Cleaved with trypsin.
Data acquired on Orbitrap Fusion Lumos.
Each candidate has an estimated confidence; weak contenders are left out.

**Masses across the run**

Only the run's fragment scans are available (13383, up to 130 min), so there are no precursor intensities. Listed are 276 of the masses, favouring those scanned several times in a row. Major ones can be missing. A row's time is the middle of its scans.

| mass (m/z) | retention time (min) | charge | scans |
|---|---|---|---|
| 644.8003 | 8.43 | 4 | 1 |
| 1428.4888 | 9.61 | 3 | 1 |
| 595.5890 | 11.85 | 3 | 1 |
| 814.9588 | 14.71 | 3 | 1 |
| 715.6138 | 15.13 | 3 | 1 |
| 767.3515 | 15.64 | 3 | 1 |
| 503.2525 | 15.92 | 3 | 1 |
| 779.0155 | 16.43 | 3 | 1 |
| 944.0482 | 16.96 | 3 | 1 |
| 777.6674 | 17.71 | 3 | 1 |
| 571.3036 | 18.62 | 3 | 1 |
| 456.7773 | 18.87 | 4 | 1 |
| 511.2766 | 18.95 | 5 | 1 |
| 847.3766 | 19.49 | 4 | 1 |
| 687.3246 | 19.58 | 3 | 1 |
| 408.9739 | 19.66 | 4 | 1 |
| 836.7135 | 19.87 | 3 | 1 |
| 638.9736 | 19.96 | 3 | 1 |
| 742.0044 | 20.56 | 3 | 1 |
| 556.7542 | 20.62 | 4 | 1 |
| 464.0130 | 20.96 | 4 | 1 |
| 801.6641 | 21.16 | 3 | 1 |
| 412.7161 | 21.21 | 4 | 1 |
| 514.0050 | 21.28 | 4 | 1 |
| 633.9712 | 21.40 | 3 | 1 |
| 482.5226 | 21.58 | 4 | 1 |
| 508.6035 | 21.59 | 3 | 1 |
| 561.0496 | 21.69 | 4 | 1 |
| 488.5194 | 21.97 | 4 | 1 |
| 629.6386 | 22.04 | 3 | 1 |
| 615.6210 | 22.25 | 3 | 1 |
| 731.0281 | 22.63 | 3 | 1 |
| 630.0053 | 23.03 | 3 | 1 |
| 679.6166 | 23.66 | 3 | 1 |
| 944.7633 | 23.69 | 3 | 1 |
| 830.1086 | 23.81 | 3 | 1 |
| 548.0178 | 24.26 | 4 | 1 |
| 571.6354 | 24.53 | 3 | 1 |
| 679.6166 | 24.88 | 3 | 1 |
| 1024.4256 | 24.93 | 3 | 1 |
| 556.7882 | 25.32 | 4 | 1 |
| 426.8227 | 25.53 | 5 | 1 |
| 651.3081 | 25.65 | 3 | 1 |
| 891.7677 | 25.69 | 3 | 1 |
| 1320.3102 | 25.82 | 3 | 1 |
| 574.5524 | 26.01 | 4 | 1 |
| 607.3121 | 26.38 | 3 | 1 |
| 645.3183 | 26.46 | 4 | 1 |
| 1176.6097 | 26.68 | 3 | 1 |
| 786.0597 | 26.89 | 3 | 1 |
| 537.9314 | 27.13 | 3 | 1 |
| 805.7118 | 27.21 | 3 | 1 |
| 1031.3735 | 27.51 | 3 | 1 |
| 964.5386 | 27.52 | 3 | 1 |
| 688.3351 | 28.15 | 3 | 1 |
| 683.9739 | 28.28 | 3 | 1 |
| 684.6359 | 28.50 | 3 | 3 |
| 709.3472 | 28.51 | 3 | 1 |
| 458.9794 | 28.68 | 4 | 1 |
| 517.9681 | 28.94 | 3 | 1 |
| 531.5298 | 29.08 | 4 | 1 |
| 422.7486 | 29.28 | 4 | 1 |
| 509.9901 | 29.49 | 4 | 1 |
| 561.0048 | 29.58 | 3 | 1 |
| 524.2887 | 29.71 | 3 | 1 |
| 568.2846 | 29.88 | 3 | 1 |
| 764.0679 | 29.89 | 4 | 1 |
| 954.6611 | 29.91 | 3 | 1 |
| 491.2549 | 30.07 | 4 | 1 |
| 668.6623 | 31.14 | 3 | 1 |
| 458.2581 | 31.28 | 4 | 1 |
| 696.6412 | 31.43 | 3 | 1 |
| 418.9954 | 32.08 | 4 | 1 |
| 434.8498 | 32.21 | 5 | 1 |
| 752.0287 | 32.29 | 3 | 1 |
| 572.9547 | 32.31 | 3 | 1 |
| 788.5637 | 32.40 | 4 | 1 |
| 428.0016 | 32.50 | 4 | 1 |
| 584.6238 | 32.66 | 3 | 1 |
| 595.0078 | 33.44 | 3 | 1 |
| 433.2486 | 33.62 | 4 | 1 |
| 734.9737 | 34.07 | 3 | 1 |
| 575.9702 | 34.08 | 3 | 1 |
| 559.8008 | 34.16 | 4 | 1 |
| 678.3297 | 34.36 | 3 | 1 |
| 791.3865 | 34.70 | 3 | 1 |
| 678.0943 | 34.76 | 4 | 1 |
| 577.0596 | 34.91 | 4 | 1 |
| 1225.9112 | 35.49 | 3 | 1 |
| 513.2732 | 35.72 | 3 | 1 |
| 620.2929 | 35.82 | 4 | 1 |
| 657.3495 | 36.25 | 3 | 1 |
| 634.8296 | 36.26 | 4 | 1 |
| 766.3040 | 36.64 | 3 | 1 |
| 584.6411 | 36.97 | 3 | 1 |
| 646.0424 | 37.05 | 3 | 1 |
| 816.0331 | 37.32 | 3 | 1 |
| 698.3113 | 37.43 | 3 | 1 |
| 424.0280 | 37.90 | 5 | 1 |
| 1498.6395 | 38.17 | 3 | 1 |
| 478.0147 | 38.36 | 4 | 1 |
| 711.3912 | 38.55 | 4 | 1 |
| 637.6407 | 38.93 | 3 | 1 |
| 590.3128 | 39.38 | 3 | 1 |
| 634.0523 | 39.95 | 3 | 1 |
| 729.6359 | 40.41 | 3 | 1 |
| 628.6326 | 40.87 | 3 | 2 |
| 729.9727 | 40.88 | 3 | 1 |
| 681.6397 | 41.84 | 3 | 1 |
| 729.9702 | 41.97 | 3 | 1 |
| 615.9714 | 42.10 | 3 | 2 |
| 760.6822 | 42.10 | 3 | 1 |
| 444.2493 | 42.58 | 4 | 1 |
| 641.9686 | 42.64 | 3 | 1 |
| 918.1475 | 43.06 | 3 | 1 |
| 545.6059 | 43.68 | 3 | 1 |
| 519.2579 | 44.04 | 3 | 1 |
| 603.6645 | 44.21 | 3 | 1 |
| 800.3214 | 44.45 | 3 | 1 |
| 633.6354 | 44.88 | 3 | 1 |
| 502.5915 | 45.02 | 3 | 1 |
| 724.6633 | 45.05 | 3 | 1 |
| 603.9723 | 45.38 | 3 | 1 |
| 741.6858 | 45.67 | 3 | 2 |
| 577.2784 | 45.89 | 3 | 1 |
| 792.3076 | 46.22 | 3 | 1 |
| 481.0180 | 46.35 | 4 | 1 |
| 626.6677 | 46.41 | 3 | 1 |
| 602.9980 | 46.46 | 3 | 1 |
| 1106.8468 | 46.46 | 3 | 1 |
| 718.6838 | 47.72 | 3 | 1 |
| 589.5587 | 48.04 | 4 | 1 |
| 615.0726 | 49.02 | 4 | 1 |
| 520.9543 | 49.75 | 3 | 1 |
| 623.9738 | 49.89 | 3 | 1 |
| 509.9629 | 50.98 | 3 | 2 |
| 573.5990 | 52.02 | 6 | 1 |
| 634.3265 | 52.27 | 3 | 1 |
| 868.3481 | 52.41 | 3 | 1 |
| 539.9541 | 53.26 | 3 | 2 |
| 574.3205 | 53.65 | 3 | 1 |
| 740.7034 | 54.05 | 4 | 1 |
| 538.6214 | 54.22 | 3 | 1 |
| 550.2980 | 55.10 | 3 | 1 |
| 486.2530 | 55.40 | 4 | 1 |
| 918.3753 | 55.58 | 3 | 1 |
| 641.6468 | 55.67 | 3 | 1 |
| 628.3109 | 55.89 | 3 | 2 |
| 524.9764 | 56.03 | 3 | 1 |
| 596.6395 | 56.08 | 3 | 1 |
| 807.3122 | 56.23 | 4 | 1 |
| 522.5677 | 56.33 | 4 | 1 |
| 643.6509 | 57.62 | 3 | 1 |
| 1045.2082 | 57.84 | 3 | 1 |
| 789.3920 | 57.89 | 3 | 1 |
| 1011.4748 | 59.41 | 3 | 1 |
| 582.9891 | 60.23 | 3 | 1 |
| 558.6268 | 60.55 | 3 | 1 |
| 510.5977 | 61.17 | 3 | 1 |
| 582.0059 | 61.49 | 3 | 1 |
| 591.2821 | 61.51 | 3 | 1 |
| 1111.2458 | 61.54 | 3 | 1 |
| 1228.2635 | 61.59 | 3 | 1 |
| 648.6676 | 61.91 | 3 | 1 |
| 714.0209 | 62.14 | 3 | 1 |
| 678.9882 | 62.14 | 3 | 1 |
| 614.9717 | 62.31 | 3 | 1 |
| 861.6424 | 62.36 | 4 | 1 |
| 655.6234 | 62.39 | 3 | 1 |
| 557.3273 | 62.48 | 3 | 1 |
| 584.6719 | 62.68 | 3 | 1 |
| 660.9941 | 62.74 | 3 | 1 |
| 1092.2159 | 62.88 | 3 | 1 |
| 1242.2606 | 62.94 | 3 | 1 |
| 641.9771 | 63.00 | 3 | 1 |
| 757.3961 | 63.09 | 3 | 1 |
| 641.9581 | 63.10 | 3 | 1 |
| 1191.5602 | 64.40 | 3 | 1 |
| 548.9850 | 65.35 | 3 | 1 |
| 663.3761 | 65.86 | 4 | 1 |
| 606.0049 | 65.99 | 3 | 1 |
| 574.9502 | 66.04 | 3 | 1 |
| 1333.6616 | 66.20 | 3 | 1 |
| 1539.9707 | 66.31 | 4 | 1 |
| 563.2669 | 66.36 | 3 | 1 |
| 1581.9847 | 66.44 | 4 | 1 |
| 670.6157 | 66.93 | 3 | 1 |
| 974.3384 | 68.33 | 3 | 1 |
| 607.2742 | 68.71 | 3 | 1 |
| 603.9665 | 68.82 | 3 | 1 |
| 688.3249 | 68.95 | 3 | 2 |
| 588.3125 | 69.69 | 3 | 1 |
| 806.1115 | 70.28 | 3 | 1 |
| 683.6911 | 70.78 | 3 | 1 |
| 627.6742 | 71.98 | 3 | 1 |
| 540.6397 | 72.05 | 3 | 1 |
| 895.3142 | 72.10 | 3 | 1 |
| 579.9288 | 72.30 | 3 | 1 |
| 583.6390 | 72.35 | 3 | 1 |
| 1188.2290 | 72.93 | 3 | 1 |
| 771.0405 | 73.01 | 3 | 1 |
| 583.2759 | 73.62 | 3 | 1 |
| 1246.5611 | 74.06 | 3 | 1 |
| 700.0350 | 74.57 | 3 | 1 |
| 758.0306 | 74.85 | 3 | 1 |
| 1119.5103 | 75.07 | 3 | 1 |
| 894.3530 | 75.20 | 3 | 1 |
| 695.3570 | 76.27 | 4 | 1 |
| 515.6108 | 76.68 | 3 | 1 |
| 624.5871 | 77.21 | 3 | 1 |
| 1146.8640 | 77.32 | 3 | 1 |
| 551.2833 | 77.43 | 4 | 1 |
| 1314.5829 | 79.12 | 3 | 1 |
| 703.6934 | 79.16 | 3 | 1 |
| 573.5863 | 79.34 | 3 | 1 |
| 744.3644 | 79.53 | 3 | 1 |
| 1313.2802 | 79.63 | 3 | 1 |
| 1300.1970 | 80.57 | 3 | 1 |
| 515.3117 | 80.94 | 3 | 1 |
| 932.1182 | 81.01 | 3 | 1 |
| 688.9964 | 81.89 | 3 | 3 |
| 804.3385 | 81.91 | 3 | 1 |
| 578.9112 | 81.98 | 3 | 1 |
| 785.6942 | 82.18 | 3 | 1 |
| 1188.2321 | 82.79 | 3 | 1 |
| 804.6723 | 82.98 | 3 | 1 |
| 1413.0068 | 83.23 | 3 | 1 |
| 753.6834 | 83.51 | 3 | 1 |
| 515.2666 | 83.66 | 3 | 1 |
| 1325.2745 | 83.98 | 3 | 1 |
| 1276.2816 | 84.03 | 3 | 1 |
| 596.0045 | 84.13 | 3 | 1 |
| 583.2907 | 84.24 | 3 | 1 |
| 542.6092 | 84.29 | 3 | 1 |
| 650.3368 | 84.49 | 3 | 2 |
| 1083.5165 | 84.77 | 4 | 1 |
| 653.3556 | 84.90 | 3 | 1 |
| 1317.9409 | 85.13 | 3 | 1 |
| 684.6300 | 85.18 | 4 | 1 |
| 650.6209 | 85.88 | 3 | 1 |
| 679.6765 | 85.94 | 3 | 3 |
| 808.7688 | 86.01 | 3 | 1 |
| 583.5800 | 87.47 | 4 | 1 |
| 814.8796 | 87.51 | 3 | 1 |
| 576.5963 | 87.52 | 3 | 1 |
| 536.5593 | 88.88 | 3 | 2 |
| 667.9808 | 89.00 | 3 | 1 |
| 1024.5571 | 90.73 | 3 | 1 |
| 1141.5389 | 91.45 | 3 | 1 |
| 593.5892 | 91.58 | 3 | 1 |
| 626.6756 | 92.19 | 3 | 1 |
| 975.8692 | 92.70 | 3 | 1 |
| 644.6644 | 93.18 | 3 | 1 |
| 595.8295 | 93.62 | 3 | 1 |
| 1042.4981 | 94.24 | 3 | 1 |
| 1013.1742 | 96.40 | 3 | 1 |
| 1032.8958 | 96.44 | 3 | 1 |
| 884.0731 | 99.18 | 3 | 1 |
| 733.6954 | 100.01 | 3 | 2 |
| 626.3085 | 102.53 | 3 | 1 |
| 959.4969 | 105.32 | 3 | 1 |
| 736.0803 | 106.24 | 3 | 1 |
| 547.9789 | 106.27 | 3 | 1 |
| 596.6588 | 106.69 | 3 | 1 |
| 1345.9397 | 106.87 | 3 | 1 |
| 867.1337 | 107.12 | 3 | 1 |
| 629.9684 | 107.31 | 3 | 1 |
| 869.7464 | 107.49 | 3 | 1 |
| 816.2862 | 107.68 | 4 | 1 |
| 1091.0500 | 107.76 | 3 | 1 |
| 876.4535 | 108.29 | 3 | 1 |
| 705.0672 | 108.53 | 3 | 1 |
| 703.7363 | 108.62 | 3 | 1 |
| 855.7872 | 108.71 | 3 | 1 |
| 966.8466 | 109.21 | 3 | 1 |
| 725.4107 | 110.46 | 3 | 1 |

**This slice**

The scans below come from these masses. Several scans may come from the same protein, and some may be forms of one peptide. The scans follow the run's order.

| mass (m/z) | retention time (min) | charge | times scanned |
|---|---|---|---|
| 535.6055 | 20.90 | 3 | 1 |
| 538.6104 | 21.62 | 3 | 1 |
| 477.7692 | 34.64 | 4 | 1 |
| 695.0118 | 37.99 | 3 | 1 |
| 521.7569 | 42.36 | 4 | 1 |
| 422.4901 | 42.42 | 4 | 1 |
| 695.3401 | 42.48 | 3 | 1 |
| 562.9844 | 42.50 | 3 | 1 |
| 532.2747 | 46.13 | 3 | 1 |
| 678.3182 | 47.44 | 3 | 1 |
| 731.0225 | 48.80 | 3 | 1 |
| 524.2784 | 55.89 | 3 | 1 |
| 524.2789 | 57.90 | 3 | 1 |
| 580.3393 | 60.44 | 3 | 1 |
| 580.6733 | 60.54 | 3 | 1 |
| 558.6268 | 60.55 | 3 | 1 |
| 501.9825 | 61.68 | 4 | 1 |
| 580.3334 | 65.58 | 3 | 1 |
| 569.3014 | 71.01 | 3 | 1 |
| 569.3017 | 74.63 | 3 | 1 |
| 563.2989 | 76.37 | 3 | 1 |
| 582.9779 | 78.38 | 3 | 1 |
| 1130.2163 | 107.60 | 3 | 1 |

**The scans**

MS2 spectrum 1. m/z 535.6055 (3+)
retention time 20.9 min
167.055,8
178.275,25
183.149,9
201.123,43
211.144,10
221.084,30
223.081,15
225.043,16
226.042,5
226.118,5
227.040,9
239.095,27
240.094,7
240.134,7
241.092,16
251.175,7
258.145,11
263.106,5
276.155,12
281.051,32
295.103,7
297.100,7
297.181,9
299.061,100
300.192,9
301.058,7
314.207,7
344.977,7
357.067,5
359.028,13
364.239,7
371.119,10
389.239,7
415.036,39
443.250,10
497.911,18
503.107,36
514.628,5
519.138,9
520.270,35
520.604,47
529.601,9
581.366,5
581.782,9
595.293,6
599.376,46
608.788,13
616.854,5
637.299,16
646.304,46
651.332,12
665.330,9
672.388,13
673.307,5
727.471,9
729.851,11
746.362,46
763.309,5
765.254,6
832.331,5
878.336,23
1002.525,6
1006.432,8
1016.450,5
Assignment: AC(cam)LTQM(ox)GDIPLEIK, unlikely, 25%
Peak assignments: y5 2+ at 300.192, y3 at 389.239, precursor-H2O 3+ at 529.601, y5-H2O at 581.366, y5 at 599.376, b9 at 1006.432

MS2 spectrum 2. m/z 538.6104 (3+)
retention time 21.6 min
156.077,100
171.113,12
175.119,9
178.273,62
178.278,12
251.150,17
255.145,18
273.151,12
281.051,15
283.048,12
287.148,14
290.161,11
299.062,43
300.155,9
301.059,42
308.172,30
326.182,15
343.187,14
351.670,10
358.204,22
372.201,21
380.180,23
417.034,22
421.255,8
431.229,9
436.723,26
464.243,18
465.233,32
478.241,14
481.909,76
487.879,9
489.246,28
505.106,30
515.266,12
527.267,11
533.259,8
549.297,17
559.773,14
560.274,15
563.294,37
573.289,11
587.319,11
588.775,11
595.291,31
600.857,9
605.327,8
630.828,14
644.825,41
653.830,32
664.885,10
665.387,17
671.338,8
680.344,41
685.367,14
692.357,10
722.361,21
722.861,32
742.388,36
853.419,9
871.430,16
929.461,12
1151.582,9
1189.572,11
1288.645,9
Assignment: AVHLQGHEGPVYAVH, confident, 99%
Peak assignments: y1 at 156.077, b2 at 171.113, HL internal at 251.150, y2 at 255.145, b3-H2O at 290.161, b3 at 308.172, y3 at 326.182, y6 2+ at 343.187, b7 2+ at 372.201, b4 at 421.255, PVYA internal at 431.229, b8 2+ at 436.723, b9 2+ at 465.233, y13 3+ at 481.909, y4 at 489.246, y10 2+ at 533.259, b11 2+ at 563.294, y11-NH3 2+ at 588.775, b12 2+ at 644.825, y12 2+ at 653.830, b13-H2O 2+ at 671.338, b13 2+ at 680.344, y6 at 685.367, y13 2+ at 722.361, y13 2+ iso1 at 722.861, y7 at 742.388, y8-H2O at 853.419, y8 at 871.430, b9 at 929.461, b12 at 1288.645

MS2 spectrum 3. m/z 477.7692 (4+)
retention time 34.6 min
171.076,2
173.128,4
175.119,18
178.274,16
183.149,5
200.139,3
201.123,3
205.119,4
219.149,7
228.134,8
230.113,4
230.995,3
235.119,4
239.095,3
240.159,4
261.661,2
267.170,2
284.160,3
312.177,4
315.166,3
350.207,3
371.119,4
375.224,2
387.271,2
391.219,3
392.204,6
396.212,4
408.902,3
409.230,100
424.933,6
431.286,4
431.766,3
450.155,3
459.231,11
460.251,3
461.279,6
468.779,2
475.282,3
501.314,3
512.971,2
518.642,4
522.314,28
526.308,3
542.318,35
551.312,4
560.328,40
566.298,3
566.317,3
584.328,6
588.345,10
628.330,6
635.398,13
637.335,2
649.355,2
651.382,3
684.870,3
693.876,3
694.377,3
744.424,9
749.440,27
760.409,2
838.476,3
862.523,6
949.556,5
Assignment: KFSC(cam)IPEAILNLPHLR, probable, 85%
Peak assignments: y1 at 175.119, y4 2+ at 261.661, y6 2+ at 375.224, y7 2+ at 431.766, y4 at 522.314, y10 2+ at 588.345, b11-H2O 2+ at 628.330, y5 at 635.398, b11 2+ at 637.335, b12-H2O 2+ at 684.870, b12 2+ at 693.876, b12 2+ iso1 at 694.377, y6 at 749.440, y7 at 862.523

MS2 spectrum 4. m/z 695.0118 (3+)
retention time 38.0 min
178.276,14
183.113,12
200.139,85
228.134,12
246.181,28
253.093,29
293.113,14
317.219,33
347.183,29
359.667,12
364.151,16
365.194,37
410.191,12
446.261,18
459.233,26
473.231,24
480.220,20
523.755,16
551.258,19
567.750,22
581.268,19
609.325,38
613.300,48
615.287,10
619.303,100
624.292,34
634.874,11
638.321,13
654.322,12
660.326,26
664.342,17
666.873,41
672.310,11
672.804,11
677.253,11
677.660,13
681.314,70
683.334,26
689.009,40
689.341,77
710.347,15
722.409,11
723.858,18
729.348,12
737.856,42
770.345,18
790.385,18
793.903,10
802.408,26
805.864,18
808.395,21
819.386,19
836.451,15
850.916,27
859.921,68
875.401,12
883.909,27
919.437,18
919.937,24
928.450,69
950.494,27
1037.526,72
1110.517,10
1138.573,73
Assignment: NLHDALSGHTSNNIYEAVK, confident, 99%
Peak assignments: a2 at 200.139, b2 at 228.134, y2 at 246.181, HD internal at 253.093, YE internal at 293.113, y3 at 317.219, b3-H2O at 347.183, YEA internal at 364.151, b3 at 365.194, y4 at 446.261, b9 2+ at 473.231, b4 at 480.220, b10 2+ at 523.755, b5 at 551.258, y5 at 609.325, b12-H2O 2+ at 615.287, y17 3+ at 619.303, b12 2+ at 624.292, y11 2+ at 638.321, b6 at 664.342, b13-H2O 2+ at 672.310, b13-NH3 2+ at 672.804, b13 2+ at 681.314, precursor-H2O 3+ at 689.009, precursor-NH3 3+ at 689.341, y13 2+ at 710.347, y6 at 722.409, b14-NH3 2+ at 729.348, b14 2+ at 737.856, b8-H2O at 790.385, y15 2+ at 802.408, b8 at 808.395, b15 2+ at 819.386, y7 at 836.451, y16-H2O 2+ at 850.916, y16 2+ at 859.921, b16-NH3 2+ at 875.401, b16 2+ at 883.909, y17-NH3 2+ at 919.937, y17 2+ at 928.450, y8 at 950.494, y9 at 1037.526, y10 at 1138.573

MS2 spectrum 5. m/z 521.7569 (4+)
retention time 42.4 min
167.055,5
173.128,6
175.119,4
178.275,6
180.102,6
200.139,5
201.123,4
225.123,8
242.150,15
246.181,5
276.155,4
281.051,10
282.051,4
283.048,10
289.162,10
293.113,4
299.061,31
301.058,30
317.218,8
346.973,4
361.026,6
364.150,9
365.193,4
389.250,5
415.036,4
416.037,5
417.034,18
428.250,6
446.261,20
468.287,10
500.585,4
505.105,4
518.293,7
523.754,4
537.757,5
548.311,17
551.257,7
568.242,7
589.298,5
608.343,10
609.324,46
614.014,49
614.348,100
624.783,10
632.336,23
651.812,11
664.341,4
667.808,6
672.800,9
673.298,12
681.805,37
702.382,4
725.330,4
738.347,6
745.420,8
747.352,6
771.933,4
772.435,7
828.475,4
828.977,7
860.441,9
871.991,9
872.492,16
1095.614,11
Compared with scan 4, the neutral mass is about 0.98 Da heavier. Shared peaks include scan 4's b3, b5, b6, b10 2+, y2, y3, y4 and y5. Shifted by that mass, divided by the ion's charge: that scan's b12 2+ to 624.783, b13 2+ to 681.805, b14 2+ to 738.347.
Assignment: NLHDALSGHTSN(deam)NIYEAVK, likely, 80% / NLHDALSGHTSNN(deam)IYEAVK, unlikely, 15%
These differ only in where the modification sits.
Peak assignments under the best match: a2 at 200.139, y2 at 246.181, y3 at 317.218, YEA internal at 364.150, b3 at 365.193, y4-H2O at 428.250, y4 at 446.261, b10 2+ at 523.754, b5 at 551.257, y5 at 609.324, b12 2+ at 624.783, b6 at 664.341, b13-H2O 2+ at 672.800, b13-NH3 2+ at 673.298, b13 2+ at 681.805, b14 2+ at 738.347

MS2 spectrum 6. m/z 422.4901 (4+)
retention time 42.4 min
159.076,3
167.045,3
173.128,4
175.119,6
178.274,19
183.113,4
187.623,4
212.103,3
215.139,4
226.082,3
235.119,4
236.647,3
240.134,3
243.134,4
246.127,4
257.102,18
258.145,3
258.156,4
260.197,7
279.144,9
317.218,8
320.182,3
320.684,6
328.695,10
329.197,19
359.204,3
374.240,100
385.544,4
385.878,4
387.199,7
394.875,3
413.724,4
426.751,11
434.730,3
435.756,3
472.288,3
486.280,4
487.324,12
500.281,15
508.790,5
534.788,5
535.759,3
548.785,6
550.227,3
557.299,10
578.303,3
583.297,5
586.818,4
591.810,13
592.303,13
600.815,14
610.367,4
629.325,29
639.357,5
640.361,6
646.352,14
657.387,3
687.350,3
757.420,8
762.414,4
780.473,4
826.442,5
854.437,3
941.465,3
Assignment: TRELEKLENSLGGIK, confident, 99%
Peak assignments: y4 2+ at 187.623, EL-CO internal at 215.139, EK-H2O internal at 240.134, EL internal at 243.134, EK internal at 258.145, b2 at 258.156, y2 at 260.197, y3 at 317.218, a3 at 359.204, y4 at 374.240, b3 at 387.199, b7-H2O 2+ at 426.751, b7 2+ at 435.756, a4 at 472.288, y5 at 487.324, b4 at 500.281, b9-NH3 2+ at 548.785, b9 2+ at 557.299, b10-H2O 2+ at 591.810, b10-NH3 2+ at 592.303, b10 2+ at 600.815, b5 at 629.325, b6 at 757.420

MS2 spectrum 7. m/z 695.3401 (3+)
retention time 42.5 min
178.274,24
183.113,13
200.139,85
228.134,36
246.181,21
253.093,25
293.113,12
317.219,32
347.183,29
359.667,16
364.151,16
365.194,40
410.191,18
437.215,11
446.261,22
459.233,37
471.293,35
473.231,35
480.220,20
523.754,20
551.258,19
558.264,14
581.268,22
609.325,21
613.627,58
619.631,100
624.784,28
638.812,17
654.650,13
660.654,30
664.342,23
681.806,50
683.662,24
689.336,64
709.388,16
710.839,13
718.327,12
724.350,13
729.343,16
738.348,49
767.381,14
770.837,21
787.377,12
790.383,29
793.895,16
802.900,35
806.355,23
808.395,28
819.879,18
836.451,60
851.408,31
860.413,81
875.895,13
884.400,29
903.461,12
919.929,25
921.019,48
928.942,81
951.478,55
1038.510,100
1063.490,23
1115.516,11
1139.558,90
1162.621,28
Compared with scan 4, the neutral mass is about 0.98 Da heavier. The peaks in common include that scan's b8, b9 2+, b10 2+, y2, y3, y4, y5 and y7. Moved by the same mass, divided by the ion's charge: that scan's b12 2+ to 624.784, b13 2+ to 681.806, b14 2+ to 738.348, b15 2+ to 819.879, b16 2+ to 884.400.
Assignment: NLHDALSGHTSN(deam)NIYEAVK, confident, 98%
Peak assignments: a2 at 200.139, b2 at 228.134, y2 at 246.181, HD internal at 253.093, YE internal at 293.113, y3 at 317.219, b3-H2O at 347.183, YEA internal at 364.151, b3 at 365.194, LHDA internal at 437.215, y4 at 446.261, b9 2+ at 473.231, b4 at 480.220, b10 2+ at 523.754, b5 at 551.258, b11-H2O 2+ at 558.264, y5 at 609.325, y17 3+ at 619.631, b12 2+ at 624.784, y11 2+ at 638.812, b6 at 664.342, b13 2+ at 681.806, precursor-H2O 3+ at 689.336, y13 2+ at 710.839, b14-H2O 2+ at 729.343, b14 2+ at 738.348, y14 2+ at 767.381, b8-H2O at 790.383, y15-H2O 2+ at 793.895, y15 2+ at 802.900, b8 at 808.395, b15 2+ at 819.879, y7 at 836.451, y16-H2O 2+ at 851.408, y16 2+ at 860.413, b16-NH3 2+ at 875.895, b16 2+ at 884.400, y17 2+ at 928.942, y8 at 951.478, y9 at 1038.510, b11-H2O at 1115.516, y10 at 1139.558

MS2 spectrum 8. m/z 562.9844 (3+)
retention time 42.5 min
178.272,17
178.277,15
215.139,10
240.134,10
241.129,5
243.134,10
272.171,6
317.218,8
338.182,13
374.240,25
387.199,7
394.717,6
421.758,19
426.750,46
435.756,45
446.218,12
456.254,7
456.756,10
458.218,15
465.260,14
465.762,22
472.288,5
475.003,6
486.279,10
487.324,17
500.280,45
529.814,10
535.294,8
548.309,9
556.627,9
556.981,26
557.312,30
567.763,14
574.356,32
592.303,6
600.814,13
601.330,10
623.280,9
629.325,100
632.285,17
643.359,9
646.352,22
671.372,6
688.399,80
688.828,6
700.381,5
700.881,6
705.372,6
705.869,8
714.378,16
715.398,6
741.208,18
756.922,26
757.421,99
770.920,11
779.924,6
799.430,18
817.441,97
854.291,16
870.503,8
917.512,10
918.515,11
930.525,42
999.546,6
The same neutral mass as scan 6, at another charge and at about the same time. Recurring here: scan 6's b4, b5, b6, b7 2+, b10 2+, y3, y4 and y5.
Assignment: TRELEKLENSLGGIK, confident, 99%
Peak assignments: EL-CO internal at 215.139, b2-NH3 at 241.129, EL internal at 243.134, y3 at 317.218, y4 at 374.240, b3 at 387.199, b7-H2O 2+ at 426.750, b7 2+ at 435.756, y9-H2O 2+ at 456.756, y9 2+ at 465.762, a4 at 472.288, y5 at 487.324, b4 at 500.280, y10 2+ at 529.814, precursor-H2O 3+ at 556.981, precursor-NH3 3+ at 557.312, y6 at 574.356, b10-NH3 2+ at 592.303, b10 2+ at 600.814, a5 at 601.330, b5 at 629.325, y7-NH3 at 671.372, y7 at 688.399, b13-H2O 2+ at 705.372, b13-NH3 2+ at 705.869, b13 2+ at 714.378, y13 2+ at 715.398, b6 at 757.421, b14 2+ at 770.920, y8-H2O at 799.430, y8 at 817.441, b7 at 870.503, y9 at 930.525, b8 at 999.546

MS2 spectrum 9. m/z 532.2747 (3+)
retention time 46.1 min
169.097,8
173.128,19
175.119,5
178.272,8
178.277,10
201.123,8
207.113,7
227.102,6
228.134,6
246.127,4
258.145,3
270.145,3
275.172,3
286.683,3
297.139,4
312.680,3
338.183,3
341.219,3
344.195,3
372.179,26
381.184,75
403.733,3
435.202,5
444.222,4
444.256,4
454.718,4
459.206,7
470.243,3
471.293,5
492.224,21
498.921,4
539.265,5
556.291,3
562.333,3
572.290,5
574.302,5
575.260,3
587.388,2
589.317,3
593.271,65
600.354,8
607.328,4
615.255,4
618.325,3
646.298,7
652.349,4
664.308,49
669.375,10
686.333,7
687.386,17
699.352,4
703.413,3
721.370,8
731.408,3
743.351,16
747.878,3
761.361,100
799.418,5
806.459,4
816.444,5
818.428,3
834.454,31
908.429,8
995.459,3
Assignment: MKLNISFPATGC(cam)QK, confident, 99%
Peak assignments: PA internal at 169.097, IS-CO internal at 173.128, IS internal at 201.123, LN internal at 228.134, y2-NH3 at 258.145, PAT internal at 270.145, y2 at 275.172, y5 2+ at 297.139, LNI internal at 341.219, b6 2+ at 344.195, y7-H2O 2+ at 372.179, y7 2+ at 381.184, y3 at 435.202, y8 2+ at 454.718, b4-NH3 at 470.243, y4 at 492.224, y5-H2O at 575.260, y5 at 593.271, b5 at 600.354, PATGC(cam)Q internal at 615.255, y6-H2O at 646.298, y6 at 664.308, b6-H2O at 669.375, b6 at 687.386, y7-H2O at 743.351, y7 at 761.361, a7 at 806.459, b7-H2O at 816.444, b7 at 834.454, y8 at 908.429, y9 at 995.459

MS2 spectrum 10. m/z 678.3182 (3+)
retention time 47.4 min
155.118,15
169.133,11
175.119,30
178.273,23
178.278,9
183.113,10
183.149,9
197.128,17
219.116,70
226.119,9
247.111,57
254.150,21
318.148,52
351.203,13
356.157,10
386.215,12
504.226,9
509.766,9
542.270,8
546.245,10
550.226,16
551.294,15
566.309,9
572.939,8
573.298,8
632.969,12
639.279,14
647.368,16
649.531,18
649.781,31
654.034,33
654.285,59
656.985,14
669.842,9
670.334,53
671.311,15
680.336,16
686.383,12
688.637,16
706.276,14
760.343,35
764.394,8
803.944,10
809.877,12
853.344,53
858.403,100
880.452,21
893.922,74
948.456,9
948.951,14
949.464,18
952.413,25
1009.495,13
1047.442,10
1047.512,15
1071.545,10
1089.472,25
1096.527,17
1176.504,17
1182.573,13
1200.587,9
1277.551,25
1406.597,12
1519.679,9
Assignment: M(ox)VAPVLETSHVFC(cam)C(cam)PNR, confident, 99%
Peak assignments: PV-CO internal at 169.133, y1 at 175.119, b2-CH4SO at 183.113, PV internal at 197.128, a2 at 219.116, b2 at 247.111, b3-CH4SO at 254.150, b3 at 318.148, b4-CH4SO at 351.203, y3 at 386.215, y4 at 546.245, y10 2+ at 639.279, precursor-CH4SO 3+ at 656.985, y5 at 706.276, y12 2+ at 760.343, y13 2+ at 809.877, y6 at 853.344, y14 2+ at 858.403, y15 2+ at 893.922, y7 at 952.413, y8 at 1089.472, y9 at 1176.504, y10 at 1277.551, y11 at 1406.597, y12 at 1519.679

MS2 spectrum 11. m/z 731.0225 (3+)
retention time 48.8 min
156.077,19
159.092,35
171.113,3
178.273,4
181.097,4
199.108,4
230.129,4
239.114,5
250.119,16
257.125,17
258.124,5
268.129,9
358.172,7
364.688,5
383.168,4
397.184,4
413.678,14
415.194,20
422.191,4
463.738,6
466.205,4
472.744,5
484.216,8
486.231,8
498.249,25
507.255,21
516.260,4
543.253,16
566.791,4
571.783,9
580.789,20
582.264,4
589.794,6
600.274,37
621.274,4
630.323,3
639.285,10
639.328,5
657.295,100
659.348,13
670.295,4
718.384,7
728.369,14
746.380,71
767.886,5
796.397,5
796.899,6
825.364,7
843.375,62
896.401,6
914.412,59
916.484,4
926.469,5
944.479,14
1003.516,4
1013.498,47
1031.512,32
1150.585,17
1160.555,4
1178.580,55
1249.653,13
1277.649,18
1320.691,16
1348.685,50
Assignment: no confident match

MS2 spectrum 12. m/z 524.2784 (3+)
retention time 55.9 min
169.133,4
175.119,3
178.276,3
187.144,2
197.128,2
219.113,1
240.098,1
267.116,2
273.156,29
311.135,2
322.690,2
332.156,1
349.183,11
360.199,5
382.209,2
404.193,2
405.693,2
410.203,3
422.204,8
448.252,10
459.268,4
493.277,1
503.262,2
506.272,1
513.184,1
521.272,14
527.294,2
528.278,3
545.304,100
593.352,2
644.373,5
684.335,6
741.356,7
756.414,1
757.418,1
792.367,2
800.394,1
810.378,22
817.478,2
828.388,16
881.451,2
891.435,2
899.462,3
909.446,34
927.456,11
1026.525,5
Assignment: (ac)-ELHVYGSVVPVSSR, probable, 85%
Peak assignments: VP-CO internal at 169.133, y1 at 175.119, VP internal at 197.128, y5 2+ at 273.156, y6 2+ at 322.690, y3-NH3 at 332.156, y3 at 349.183, b3-H2O at 404.193, b7-H2O 2+ at 405.693, b3 at 422.204, y4 at 448.252, a4 at 493.277, b4-H2O at 503.262, b4 at 521.272, y5-H2O at 527.294, y5-NH3 at 528.278, y5 at 545.304, y6 at 644.373, b5 at 684.335, b6 at 741.356, a7 at 800.394, b7-H2O at 810.378, b7 at 828.388, a8 at 899.462, b8-H2O at 909.446, b8 at 927.456, b9 at 1026.525

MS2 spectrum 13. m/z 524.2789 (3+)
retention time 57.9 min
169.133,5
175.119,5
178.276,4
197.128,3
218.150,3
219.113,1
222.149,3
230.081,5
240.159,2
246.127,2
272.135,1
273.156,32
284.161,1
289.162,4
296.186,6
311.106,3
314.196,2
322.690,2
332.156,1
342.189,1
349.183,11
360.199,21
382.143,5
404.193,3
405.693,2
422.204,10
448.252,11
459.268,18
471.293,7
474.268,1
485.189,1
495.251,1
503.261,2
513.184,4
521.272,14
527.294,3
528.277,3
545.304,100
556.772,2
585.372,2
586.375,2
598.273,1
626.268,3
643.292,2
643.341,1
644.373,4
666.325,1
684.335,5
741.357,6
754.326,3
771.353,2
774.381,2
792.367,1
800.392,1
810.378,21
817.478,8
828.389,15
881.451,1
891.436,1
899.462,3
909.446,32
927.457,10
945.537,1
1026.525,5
Same precursor as scan 12, but 2 min later. The peaks in common include that scan's b9, y1, y3, y4, y5, y5 2+, y6 and y6 2+.
Assignment: (ac)-ELHVYGSVVPVSSR, probable, 85%
Peak assignments: VP-CO internal at 169.133, y1 at 175.119, VP internal at 197.128, y5 2+ at 273.156, PVS internal at 284.161, y6 2+ at 322.690, y3-NH3 at 332.156, y3 at 349.183, b3-H2O at 404.193, b7-H2O 2+ at 405.693, b3 at 422.204, y4 at 448.252, b4-H2O at 503.261, b4 at 521.272, y5-H2O at 527.294, y5-NH3 at 528.277, y5 at 545.304, y6 at 644.373, b5-H2O at 666.325, b5 at 684.335, b6 at 741.357, a7 at 800.392, b7-H2O at 810.378, b7 at 828.389, a8 at 899.462, b8-H2O at 909.446, b8 at 927.457, b9 at 1026.525

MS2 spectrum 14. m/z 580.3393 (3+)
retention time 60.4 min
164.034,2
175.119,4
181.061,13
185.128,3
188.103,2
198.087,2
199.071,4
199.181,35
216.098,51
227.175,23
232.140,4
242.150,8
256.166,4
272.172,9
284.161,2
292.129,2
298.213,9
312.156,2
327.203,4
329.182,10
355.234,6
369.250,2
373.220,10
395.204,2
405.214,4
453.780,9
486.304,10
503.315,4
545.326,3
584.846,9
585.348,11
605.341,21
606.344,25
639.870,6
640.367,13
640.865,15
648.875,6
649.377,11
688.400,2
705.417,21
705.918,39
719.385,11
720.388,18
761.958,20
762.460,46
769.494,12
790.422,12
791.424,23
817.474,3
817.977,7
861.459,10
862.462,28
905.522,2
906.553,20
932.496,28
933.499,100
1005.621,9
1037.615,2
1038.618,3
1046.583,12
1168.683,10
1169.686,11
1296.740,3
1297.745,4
Assignment: SQLLQLRTQRPLER at M+1, likely, 65%
Peak assignments: y1 at 175.119, a2 at 188.103, b2-H2O at 198.087, b2-NH3 at 199.071, b2 at 216.098, b3-NH3 at 312.156, b3 at 329.182, QLL internal at 355.234, y9 2+ at 584.846, y9 2+ iso1 at 585.348, y10-H2O 2+ at 639.870, y10-NH3 2+ at 640.367, y10-NH3 2+ iso1 at 640.865, y10 2+ at 648.875, y10 2+ iso1 at 649.377, y11 2+ at 705.417, y11 2+ iso1 at 705.918, y12 2+ at 761.958, y12 2+ iso1 at 762.460, y13-NH3 2+ at 817.474, y13-NH3 2+ iso1 at 817.977, y9 at 1168.683, y9 iso1 at 1169.686, y10 at 1296.740, y10 iso1 at 1297.745

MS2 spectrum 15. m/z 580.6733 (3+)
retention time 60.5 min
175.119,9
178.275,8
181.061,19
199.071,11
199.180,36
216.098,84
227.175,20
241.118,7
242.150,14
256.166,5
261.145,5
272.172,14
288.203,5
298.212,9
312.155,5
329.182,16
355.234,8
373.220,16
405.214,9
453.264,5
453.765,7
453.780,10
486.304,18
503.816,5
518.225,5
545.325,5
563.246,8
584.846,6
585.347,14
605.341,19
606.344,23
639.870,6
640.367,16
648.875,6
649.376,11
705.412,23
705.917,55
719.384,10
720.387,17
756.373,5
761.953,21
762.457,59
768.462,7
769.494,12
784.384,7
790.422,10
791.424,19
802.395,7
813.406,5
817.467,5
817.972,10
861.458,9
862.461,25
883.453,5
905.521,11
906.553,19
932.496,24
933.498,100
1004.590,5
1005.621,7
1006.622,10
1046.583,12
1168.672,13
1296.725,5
Assignment: SQLLQLRTQRPLER at M+2, possible, 40%
Peak assignments: y1 at 175.119, b2-NH3 at 199.071, b2 at 216.098, b3-NH3 at 312.155, b3 at 329.182, QLL internal at 355.234, y9 2+ at 584.846, y9 2+ iso1 at 585.347, y10-H2O 2+ at 639.870, y10-NH3 2+ at 640.367, y10 2+ at 648.875, y10 2+ iso1 at 649.376, y11 2+ at 705.412, y11 2+ iso1 at 705.917, y12 2+ at 761.953, y12 2+ iso1 at 762.457, y13-NH3 2+ at 817.467, y13-NH3 2+ iso1 at 817.972, y9 at 1168.672, y10 at 1296.725

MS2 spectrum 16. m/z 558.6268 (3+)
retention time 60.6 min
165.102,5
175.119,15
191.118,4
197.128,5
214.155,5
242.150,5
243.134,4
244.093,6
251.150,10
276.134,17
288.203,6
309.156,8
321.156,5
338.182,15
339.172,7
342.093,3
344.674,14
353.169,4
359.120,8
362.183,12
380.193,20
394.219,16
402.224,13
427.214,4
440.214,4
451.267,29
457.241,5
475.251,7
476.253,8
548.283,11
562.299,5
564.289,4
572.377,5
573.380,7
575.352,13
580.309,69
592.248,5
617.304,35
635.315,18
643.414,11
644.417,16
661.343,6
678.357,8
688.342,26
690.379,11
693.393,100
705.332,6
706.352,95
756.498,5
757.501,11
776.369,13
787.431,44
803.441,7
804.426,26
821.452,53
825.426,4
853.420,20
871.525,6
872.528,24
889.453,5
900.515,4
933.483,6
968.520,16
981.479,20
Assignment: unknown

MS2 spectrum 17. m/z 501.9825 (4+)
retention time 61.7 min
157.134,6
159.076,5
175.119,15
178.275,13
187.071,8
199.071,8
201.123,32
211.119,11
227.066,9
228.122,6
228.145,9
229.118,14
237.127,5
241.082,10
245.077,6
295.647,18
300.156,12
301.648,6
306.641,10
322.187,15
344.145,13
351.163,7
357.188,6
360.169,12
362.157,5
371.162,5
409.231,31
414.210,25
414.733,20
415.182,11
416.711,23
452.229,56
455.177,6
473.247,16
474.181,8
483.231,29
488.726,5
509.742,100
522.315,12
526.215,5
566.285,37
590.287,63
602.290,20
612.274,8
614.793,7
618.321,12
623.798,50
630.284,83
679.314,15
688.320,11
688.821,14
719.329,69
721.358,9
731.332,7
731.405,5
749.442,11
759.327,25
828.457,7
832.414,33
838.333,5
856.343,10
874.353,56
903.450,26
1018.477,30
Assignment: AREGSEEDLDALEHMFR, confident, 99%
Peak assignments: EG-CO internal at 159.076, y1 at 175.119, EG internal at 187.071, DL-CO internal at 201.123, b2-NH3 at 211.119, ED-H2O internal at 227.066, b2 at 228.145, DL internal at 229.118, ED internal at 245.077, y4 2+ at 295.647, LDA internal at 300.156, b6-H2O 2+ at 306.641, y2 at 322.187, DLD internal at 344.145, y5-H2O 2+ at 351.163, b3 at 357.188, y5 2+ at 360.169, b7-H2O 2+ at 371.162, b4 at 414.210, DLDA internal at 415.182, y6 2+ at 416.711, y7 2+ at 452.229, b5-H2O at 483.231, y8 2+ at 509.742, y9 2+ at 566.285, y4 at 590.287, a6 at 602.290, b6-H2O at 612.274, y10-H2O 2+ at 614.793, y10 2+ at 623.798, b6 at 630.284, y11-H2O 2+ at 679.314, y11 2+ at 688.320, y11 2+ iso1 at 688.821, y5 at 719.329, a7 at 731.332, b7 at 759.327, y6 at 832.414, b8-H2O at 856.343, b8 at 874.353, y7 at 903.450, y8 at 1018.477

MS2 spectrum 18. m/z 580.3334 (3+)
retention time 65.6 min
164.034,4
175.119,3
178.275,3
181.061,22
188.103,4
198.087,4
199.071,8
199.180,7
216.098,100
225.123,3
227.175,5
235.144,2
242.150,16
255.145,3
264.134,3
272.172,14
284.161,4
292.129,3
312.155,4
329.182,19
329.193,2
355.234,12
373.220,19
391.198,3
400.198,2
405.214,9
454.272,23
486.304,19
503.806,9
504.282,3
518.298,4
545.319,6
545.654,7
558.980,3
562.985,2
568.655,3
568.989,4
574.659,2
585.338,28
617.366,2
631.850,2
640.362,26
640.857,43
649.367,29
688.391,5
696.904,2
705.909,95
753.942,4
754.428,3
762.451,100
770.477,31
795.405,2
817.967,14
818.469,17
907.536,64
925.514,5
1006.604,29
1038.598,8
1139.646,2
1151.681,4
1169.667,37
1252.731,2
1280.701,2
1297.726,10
Assignment: SQLLQLRTQ(deam)RPLER, unlikely, 25% / SQLLQLR(cit)TQRPLER, unlikely, 10%
These differ only in where the modification sits.
Peak assignments under the best match: y1 at 175.119, a2 at 188.103, b2-H2O at 198.087, b2-NH3 at 199.071, LL-CO internal at 199.180, b2 at 216.098, LL internal at 227.175, QL internal at 242.150, b3-NH3 at 312.155, b3 at 329.182, QLL internal at 355.234, precursor-NH3 3+ at 574.659, y9 2+ at 585.338, y10-H2O 2+ at 640.362, y10-NH3 2+ at 640.857, y10 2+ at 649.367, y11-H2O 2+ at 696.904, y11 2+ at 705.909, y12-NH3 2+ at 753.942, y12 2+ at 762.451, y13-NH3 2+ at 817.967, y13-NH3 2+ iso1 at 818.469, y9 at 1169.667, y10-NH3 at 1280.701, y10 at 1297.726

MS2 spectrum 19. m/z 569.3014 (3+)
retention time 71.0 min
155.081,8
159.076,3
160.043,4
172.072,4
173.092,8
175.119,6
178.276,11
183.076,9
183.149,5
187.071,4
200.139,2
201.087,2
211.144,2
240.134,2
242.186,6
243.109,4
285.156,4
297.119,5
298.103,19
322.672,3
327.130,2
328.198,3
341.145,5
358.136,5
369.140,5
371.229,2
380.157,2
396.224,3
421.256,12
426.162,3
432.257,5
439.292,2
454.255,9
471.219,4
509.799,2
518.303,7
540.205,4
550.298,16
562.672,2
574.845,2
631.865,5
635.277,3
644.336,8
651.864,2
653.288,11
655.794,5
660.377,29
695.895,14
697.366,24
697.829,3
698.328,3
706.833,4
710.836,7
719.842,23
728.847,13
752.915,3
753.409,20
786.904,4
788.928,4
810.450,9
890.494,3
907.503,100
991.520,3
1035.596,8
Assignment: EAN(deam)AGNLKPLFEFVR, confident, 99%
Peak assignments: AN(deam)-CO internal at 159.076, GN internal at 172.072, a2 at 173.092, y1 at 175.119, b2-H2O at 183.076, PL-CO internal at 183.149, AN(deam) internal at 187.071, b2 at 201.087, PL internal at 211.144, LK internal at 242.186, AGN internal at 243.109, GNL internal at 285.156, b3-H2O at 298.103, N(deam)AGN internal at 358.136, b4-H2O at 369.140, y3 at 421.256, b5-H2O at 426.162, y7 2+ at 454.255, y8 2+ at 518.303, b6-H2O at 540.205, y4 at 550.298, y9 2+ at 574.845, y10 2+ at 631.865, y11-NH3 2+ at 651.864, b7-H2O at 653.288, y11 2+ at 660.377, y12 2+ at 695.895, y5 at 697.366, y13 2+ at 753.409, y14 2+ at 788.928, y6 at 810.450, y7 at 907.503, b10-H2O at 991.520, y8 at 1035.596

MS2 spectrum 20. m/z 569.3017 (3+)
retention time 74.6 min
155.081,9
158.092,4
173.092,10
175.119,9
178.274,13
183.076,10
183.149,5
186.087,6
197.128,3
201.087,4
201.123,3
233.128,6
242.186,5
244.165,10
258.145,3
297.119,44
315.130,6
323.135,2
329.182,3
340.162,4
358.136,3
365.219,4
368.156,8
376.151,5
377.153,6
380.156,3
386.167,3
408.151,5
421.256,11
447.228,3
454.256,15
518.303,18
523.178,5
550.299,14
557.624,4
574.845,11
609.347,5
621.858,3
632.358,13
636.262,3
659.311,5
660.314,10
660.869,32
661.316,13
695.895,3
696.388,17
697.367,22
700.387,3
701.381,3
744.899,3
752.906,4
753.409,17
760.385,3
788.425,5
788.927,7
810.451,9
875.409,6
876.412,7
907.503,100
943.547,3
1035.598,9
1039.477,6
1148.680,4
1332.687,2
The same precursor as scan 19, but 4 min later. A modification may sit on another residue here, which would move the fragments between the two sites. The peaks in common include that scan's y6, y7, y7 2+, y8, y8 2+, y9 2+, y13 2+ and y14 2+.
Assignment: EANAGN(deam)LKPLFEFVR, confident, 99%
Peak assignments: y1-NH3 at 158.092, a2 at 173.092, y1 at 175.119, b2-H2O at 183.076, AN internal at 186.087, b2 at 201.087, LK internal at 242.186, b3-H2O at 297.119, b3 at 315.130, NAGN(deam) internal at 358.136, b4-H2O at 368.156, b4 at 386.167, y3 at 421.256, y7 2+ at 454.256, y8 2+ at 518.303, y4 at 550.299, y9 2+ at 574.845, y10 2+ at 632.358, y11 2+ at 660.869, y12 2+ at 696.388, y5 at 697.367, y13-NH3 2+ at 744.899, y13 2+ at 753.409, y14 2+ at 788.927, y6 at 810.451, y7 at 907.503, y8 at 1035.598, y9 at 1148.680

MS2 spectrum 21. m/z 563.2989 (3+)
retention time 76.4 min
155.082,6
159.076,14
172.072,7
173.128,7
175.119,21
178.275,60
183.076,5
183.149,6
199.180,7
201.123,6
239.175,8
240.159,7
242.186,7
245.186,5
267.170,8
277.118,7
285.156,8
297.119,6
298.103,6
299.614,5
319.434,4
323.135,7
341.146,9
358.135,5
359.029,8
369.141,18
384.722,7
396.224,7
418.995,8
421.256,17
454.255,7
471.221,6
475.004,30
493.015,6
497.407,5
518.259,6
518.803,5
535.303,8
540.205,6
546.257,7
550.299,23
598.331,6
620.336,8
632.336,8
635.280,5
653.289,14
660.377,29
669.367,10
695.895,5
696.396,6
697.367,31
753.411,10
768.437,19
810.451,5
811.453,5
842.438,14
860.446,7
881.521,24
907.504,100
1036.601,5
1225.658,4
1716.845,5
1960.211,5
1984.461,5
Against scan 19, this peptide measures about 18.01 Da lighter. Shared peaks include scan 19's y3, y4, y5, y6, y7, y7 2+, y11 2+ and y12 2+.
Assignment: EAN(-nh3)AGNLKPLFEFVR, likely, 75%
Peak assignments: GN internal at 172.072, y1 at 175.119, b2-H2O at 183.076, LK internal at 242.186, FE internal at 277.118, GNL internal at 285.156, AN(-nh3)AG internal at 297.119, b3 at 298.103, a4 at 341.146, b4 at 369.141, y3 at 421.256, y7 2+ at 454.255, b6 at 540.205, y4 at 550.299, b7-H2O at 635.280, b7 at 653.289, y11 2+ at 660.377, y12 2+ at 695.895, y12 2+ iso1 at 696.396, y5 at 697.367, y6 at 810.451, y6 iso1 at 811.453, y7 at 907.504

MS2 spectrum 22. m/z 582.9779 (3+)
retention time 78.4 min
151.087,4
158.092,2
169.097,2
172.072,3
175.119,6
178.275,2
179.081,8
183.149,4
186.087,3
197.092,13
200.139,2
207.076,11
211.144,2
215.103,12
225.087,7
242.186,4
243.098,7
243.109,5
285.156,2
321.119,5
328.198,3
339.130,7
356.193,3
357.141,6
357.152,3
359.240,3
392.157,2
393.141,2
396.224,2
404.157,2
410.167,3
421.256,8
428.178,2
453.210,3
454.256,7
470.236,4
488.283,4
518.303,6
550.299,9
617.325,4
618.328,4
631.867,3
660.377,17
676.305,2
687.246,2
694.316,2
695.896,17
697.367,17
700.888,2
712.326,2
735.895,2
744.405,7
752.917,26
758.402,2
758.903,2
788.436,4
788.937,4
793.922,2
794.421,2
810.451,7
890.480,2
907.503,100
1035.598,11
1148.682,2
Relative to scan 20, the neutral mass is about 41.03 Da heavier. The peaks in common include that scan's y4, y5, y6, y7, y7 2+, y8, y8 2+ and y9.
Assignment: (ac)-EANAGNLKPLFEFVR, likely, 80%
Peak assignments: y1-NH3 at 158.092, GN internal at 172.072, y1 at 175.119, PL-CO internal at 183.149, AN internal at 186.087, PL internal at 211.144, a2 at 215.103, b2-H2O at 225.087, LK internal at 242.186, b2 at 243.098, NAG internal at 243.109, GNL internal at 285.156, b3-H2O at 339.130, AGNL internal at 356.193, b3 at 357.141, NAGN internal at 357.152, b4-H2O at 410.167, y3 at 421.256, b4 at 428.178, y7 2+ at 454.256, y8 2+ at 518.303, y4 at 550.299, y10 2+ at 631.867, y11 2+ at 660.377, b7-H2O at 694.316, y12 2+ at 695.896, y5 at 697.367, b7 at 712.326, y13-NH3 2+ at 744.405, y13 2+ at 752.917, y14 2+ at 788.436, y14 2+ iso1 at 788.937, y6 at 810.451, y7-NH3 at 890.480, y7 at 907.503, y8 at 1035.598, y9 at 1148.682

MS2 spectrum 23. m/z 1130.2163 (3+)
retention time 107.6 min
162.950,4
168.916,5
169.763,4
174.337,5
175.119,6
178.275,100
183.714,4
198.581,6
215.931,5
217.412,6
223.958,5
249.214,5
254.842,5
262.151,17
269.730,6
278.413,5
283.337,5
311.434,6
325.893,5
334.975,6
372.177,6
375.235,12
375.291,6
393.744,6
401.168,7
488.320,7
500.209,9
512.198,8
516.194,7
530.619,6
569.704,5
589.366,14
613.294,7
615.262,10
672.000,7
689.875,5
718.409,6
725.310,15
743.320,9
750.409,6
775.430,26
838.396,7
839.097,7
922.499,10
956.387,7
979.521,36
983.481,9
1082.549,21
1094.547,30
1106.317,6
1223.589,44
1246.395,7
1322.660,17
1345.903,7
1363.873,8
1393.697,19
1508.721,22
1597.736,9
Assignment: NAQGEIEIQVGDEVDVALDAVEDGFGETLLSR, confident, 99%
Peak assignments: y1 at 175.119, y2 at 262.151, EIE internal at 372.177, y3 at 375.235, VGDE internal at 401.168, y4 at 488.320, b5 at 500.209, y5 at 589.366, b6 at 613.294, y6 at 718.409, b7-NH3 at 725.310, y7 at 775.430, b8-NH3 at 838.396, y8 at 922.499, y9 at 979.521, b9 at 983.481, b10 at 1082.549, y10 at 1094.547, y11 at 1223.589, y12 at 1322.660, y13 at 1393.697, y14 at 1508.721, b15 at 1597.736

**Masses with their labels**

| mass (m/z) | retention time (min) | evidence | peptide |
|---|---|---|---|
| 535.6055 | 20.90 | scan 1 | AC(cam)LTQM(ox)GDIPLEIK (only a guess) |
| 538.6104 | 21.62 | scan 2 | AVHLQGHEGPVYAVH |
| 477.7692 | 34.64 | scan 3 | KFSC(cam)IPEAILNLPHLR |
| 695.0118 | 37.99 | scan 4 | NLHDALSGHTSNNIYEAVK |
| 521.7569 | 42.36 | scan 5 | NLHDALSGHTSN(deam)NIYEAVK (site uncertain) |
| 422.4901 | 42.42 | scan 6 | TRELEKLENSLGGIK |
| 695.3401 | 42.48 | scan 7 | NLHDALSGHTSN(deam)NIYEAVK |
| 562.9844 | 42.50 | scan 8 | TRELEKLENSLGGIK |
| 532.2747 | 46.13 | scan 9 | MKLNISFPATGC(cam)QK |
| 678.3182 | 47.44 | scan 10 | M(ox)VAPVLETSHVFC(cam)C(cam)PNR |
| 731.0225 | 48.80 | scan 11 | no label |
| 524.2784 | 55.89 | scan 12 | (ac)-ELHVYGSVVPVSSR |
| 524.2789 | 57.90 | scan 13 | (ac)-ELHVYGSVVPVSSR |
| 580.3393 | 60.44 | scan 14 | SQLLQLRTQRPLER at M+1 (uncertain) |
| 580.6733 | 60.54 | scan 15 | SQLLQLRTQRPLER at M+2 (only a guess) |
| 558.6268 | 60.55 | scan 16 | no label |
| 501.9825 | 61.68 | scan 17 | AREGSEEDLDALEHMFR |
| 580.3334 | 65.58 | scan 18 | SQLLQLRTQ(deam)RPLER (only a guess) |
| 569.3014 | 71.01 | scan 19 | EAN(deam)AGNLKPLFEFVR |
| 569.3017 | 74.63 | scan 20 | EANAGN(deam)LKPLFEFVR |
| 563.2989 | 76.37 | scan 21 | EAN(-nh3)AGNLKPLFEFVR (uncertain) |
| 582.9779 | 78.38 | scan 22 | (ac)-EANAGNLKPLFEFVR (uncertain) |
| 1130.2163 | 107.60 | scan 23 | NAQGEIEIQVGDEVDVALDAVEDGFGETLLSR |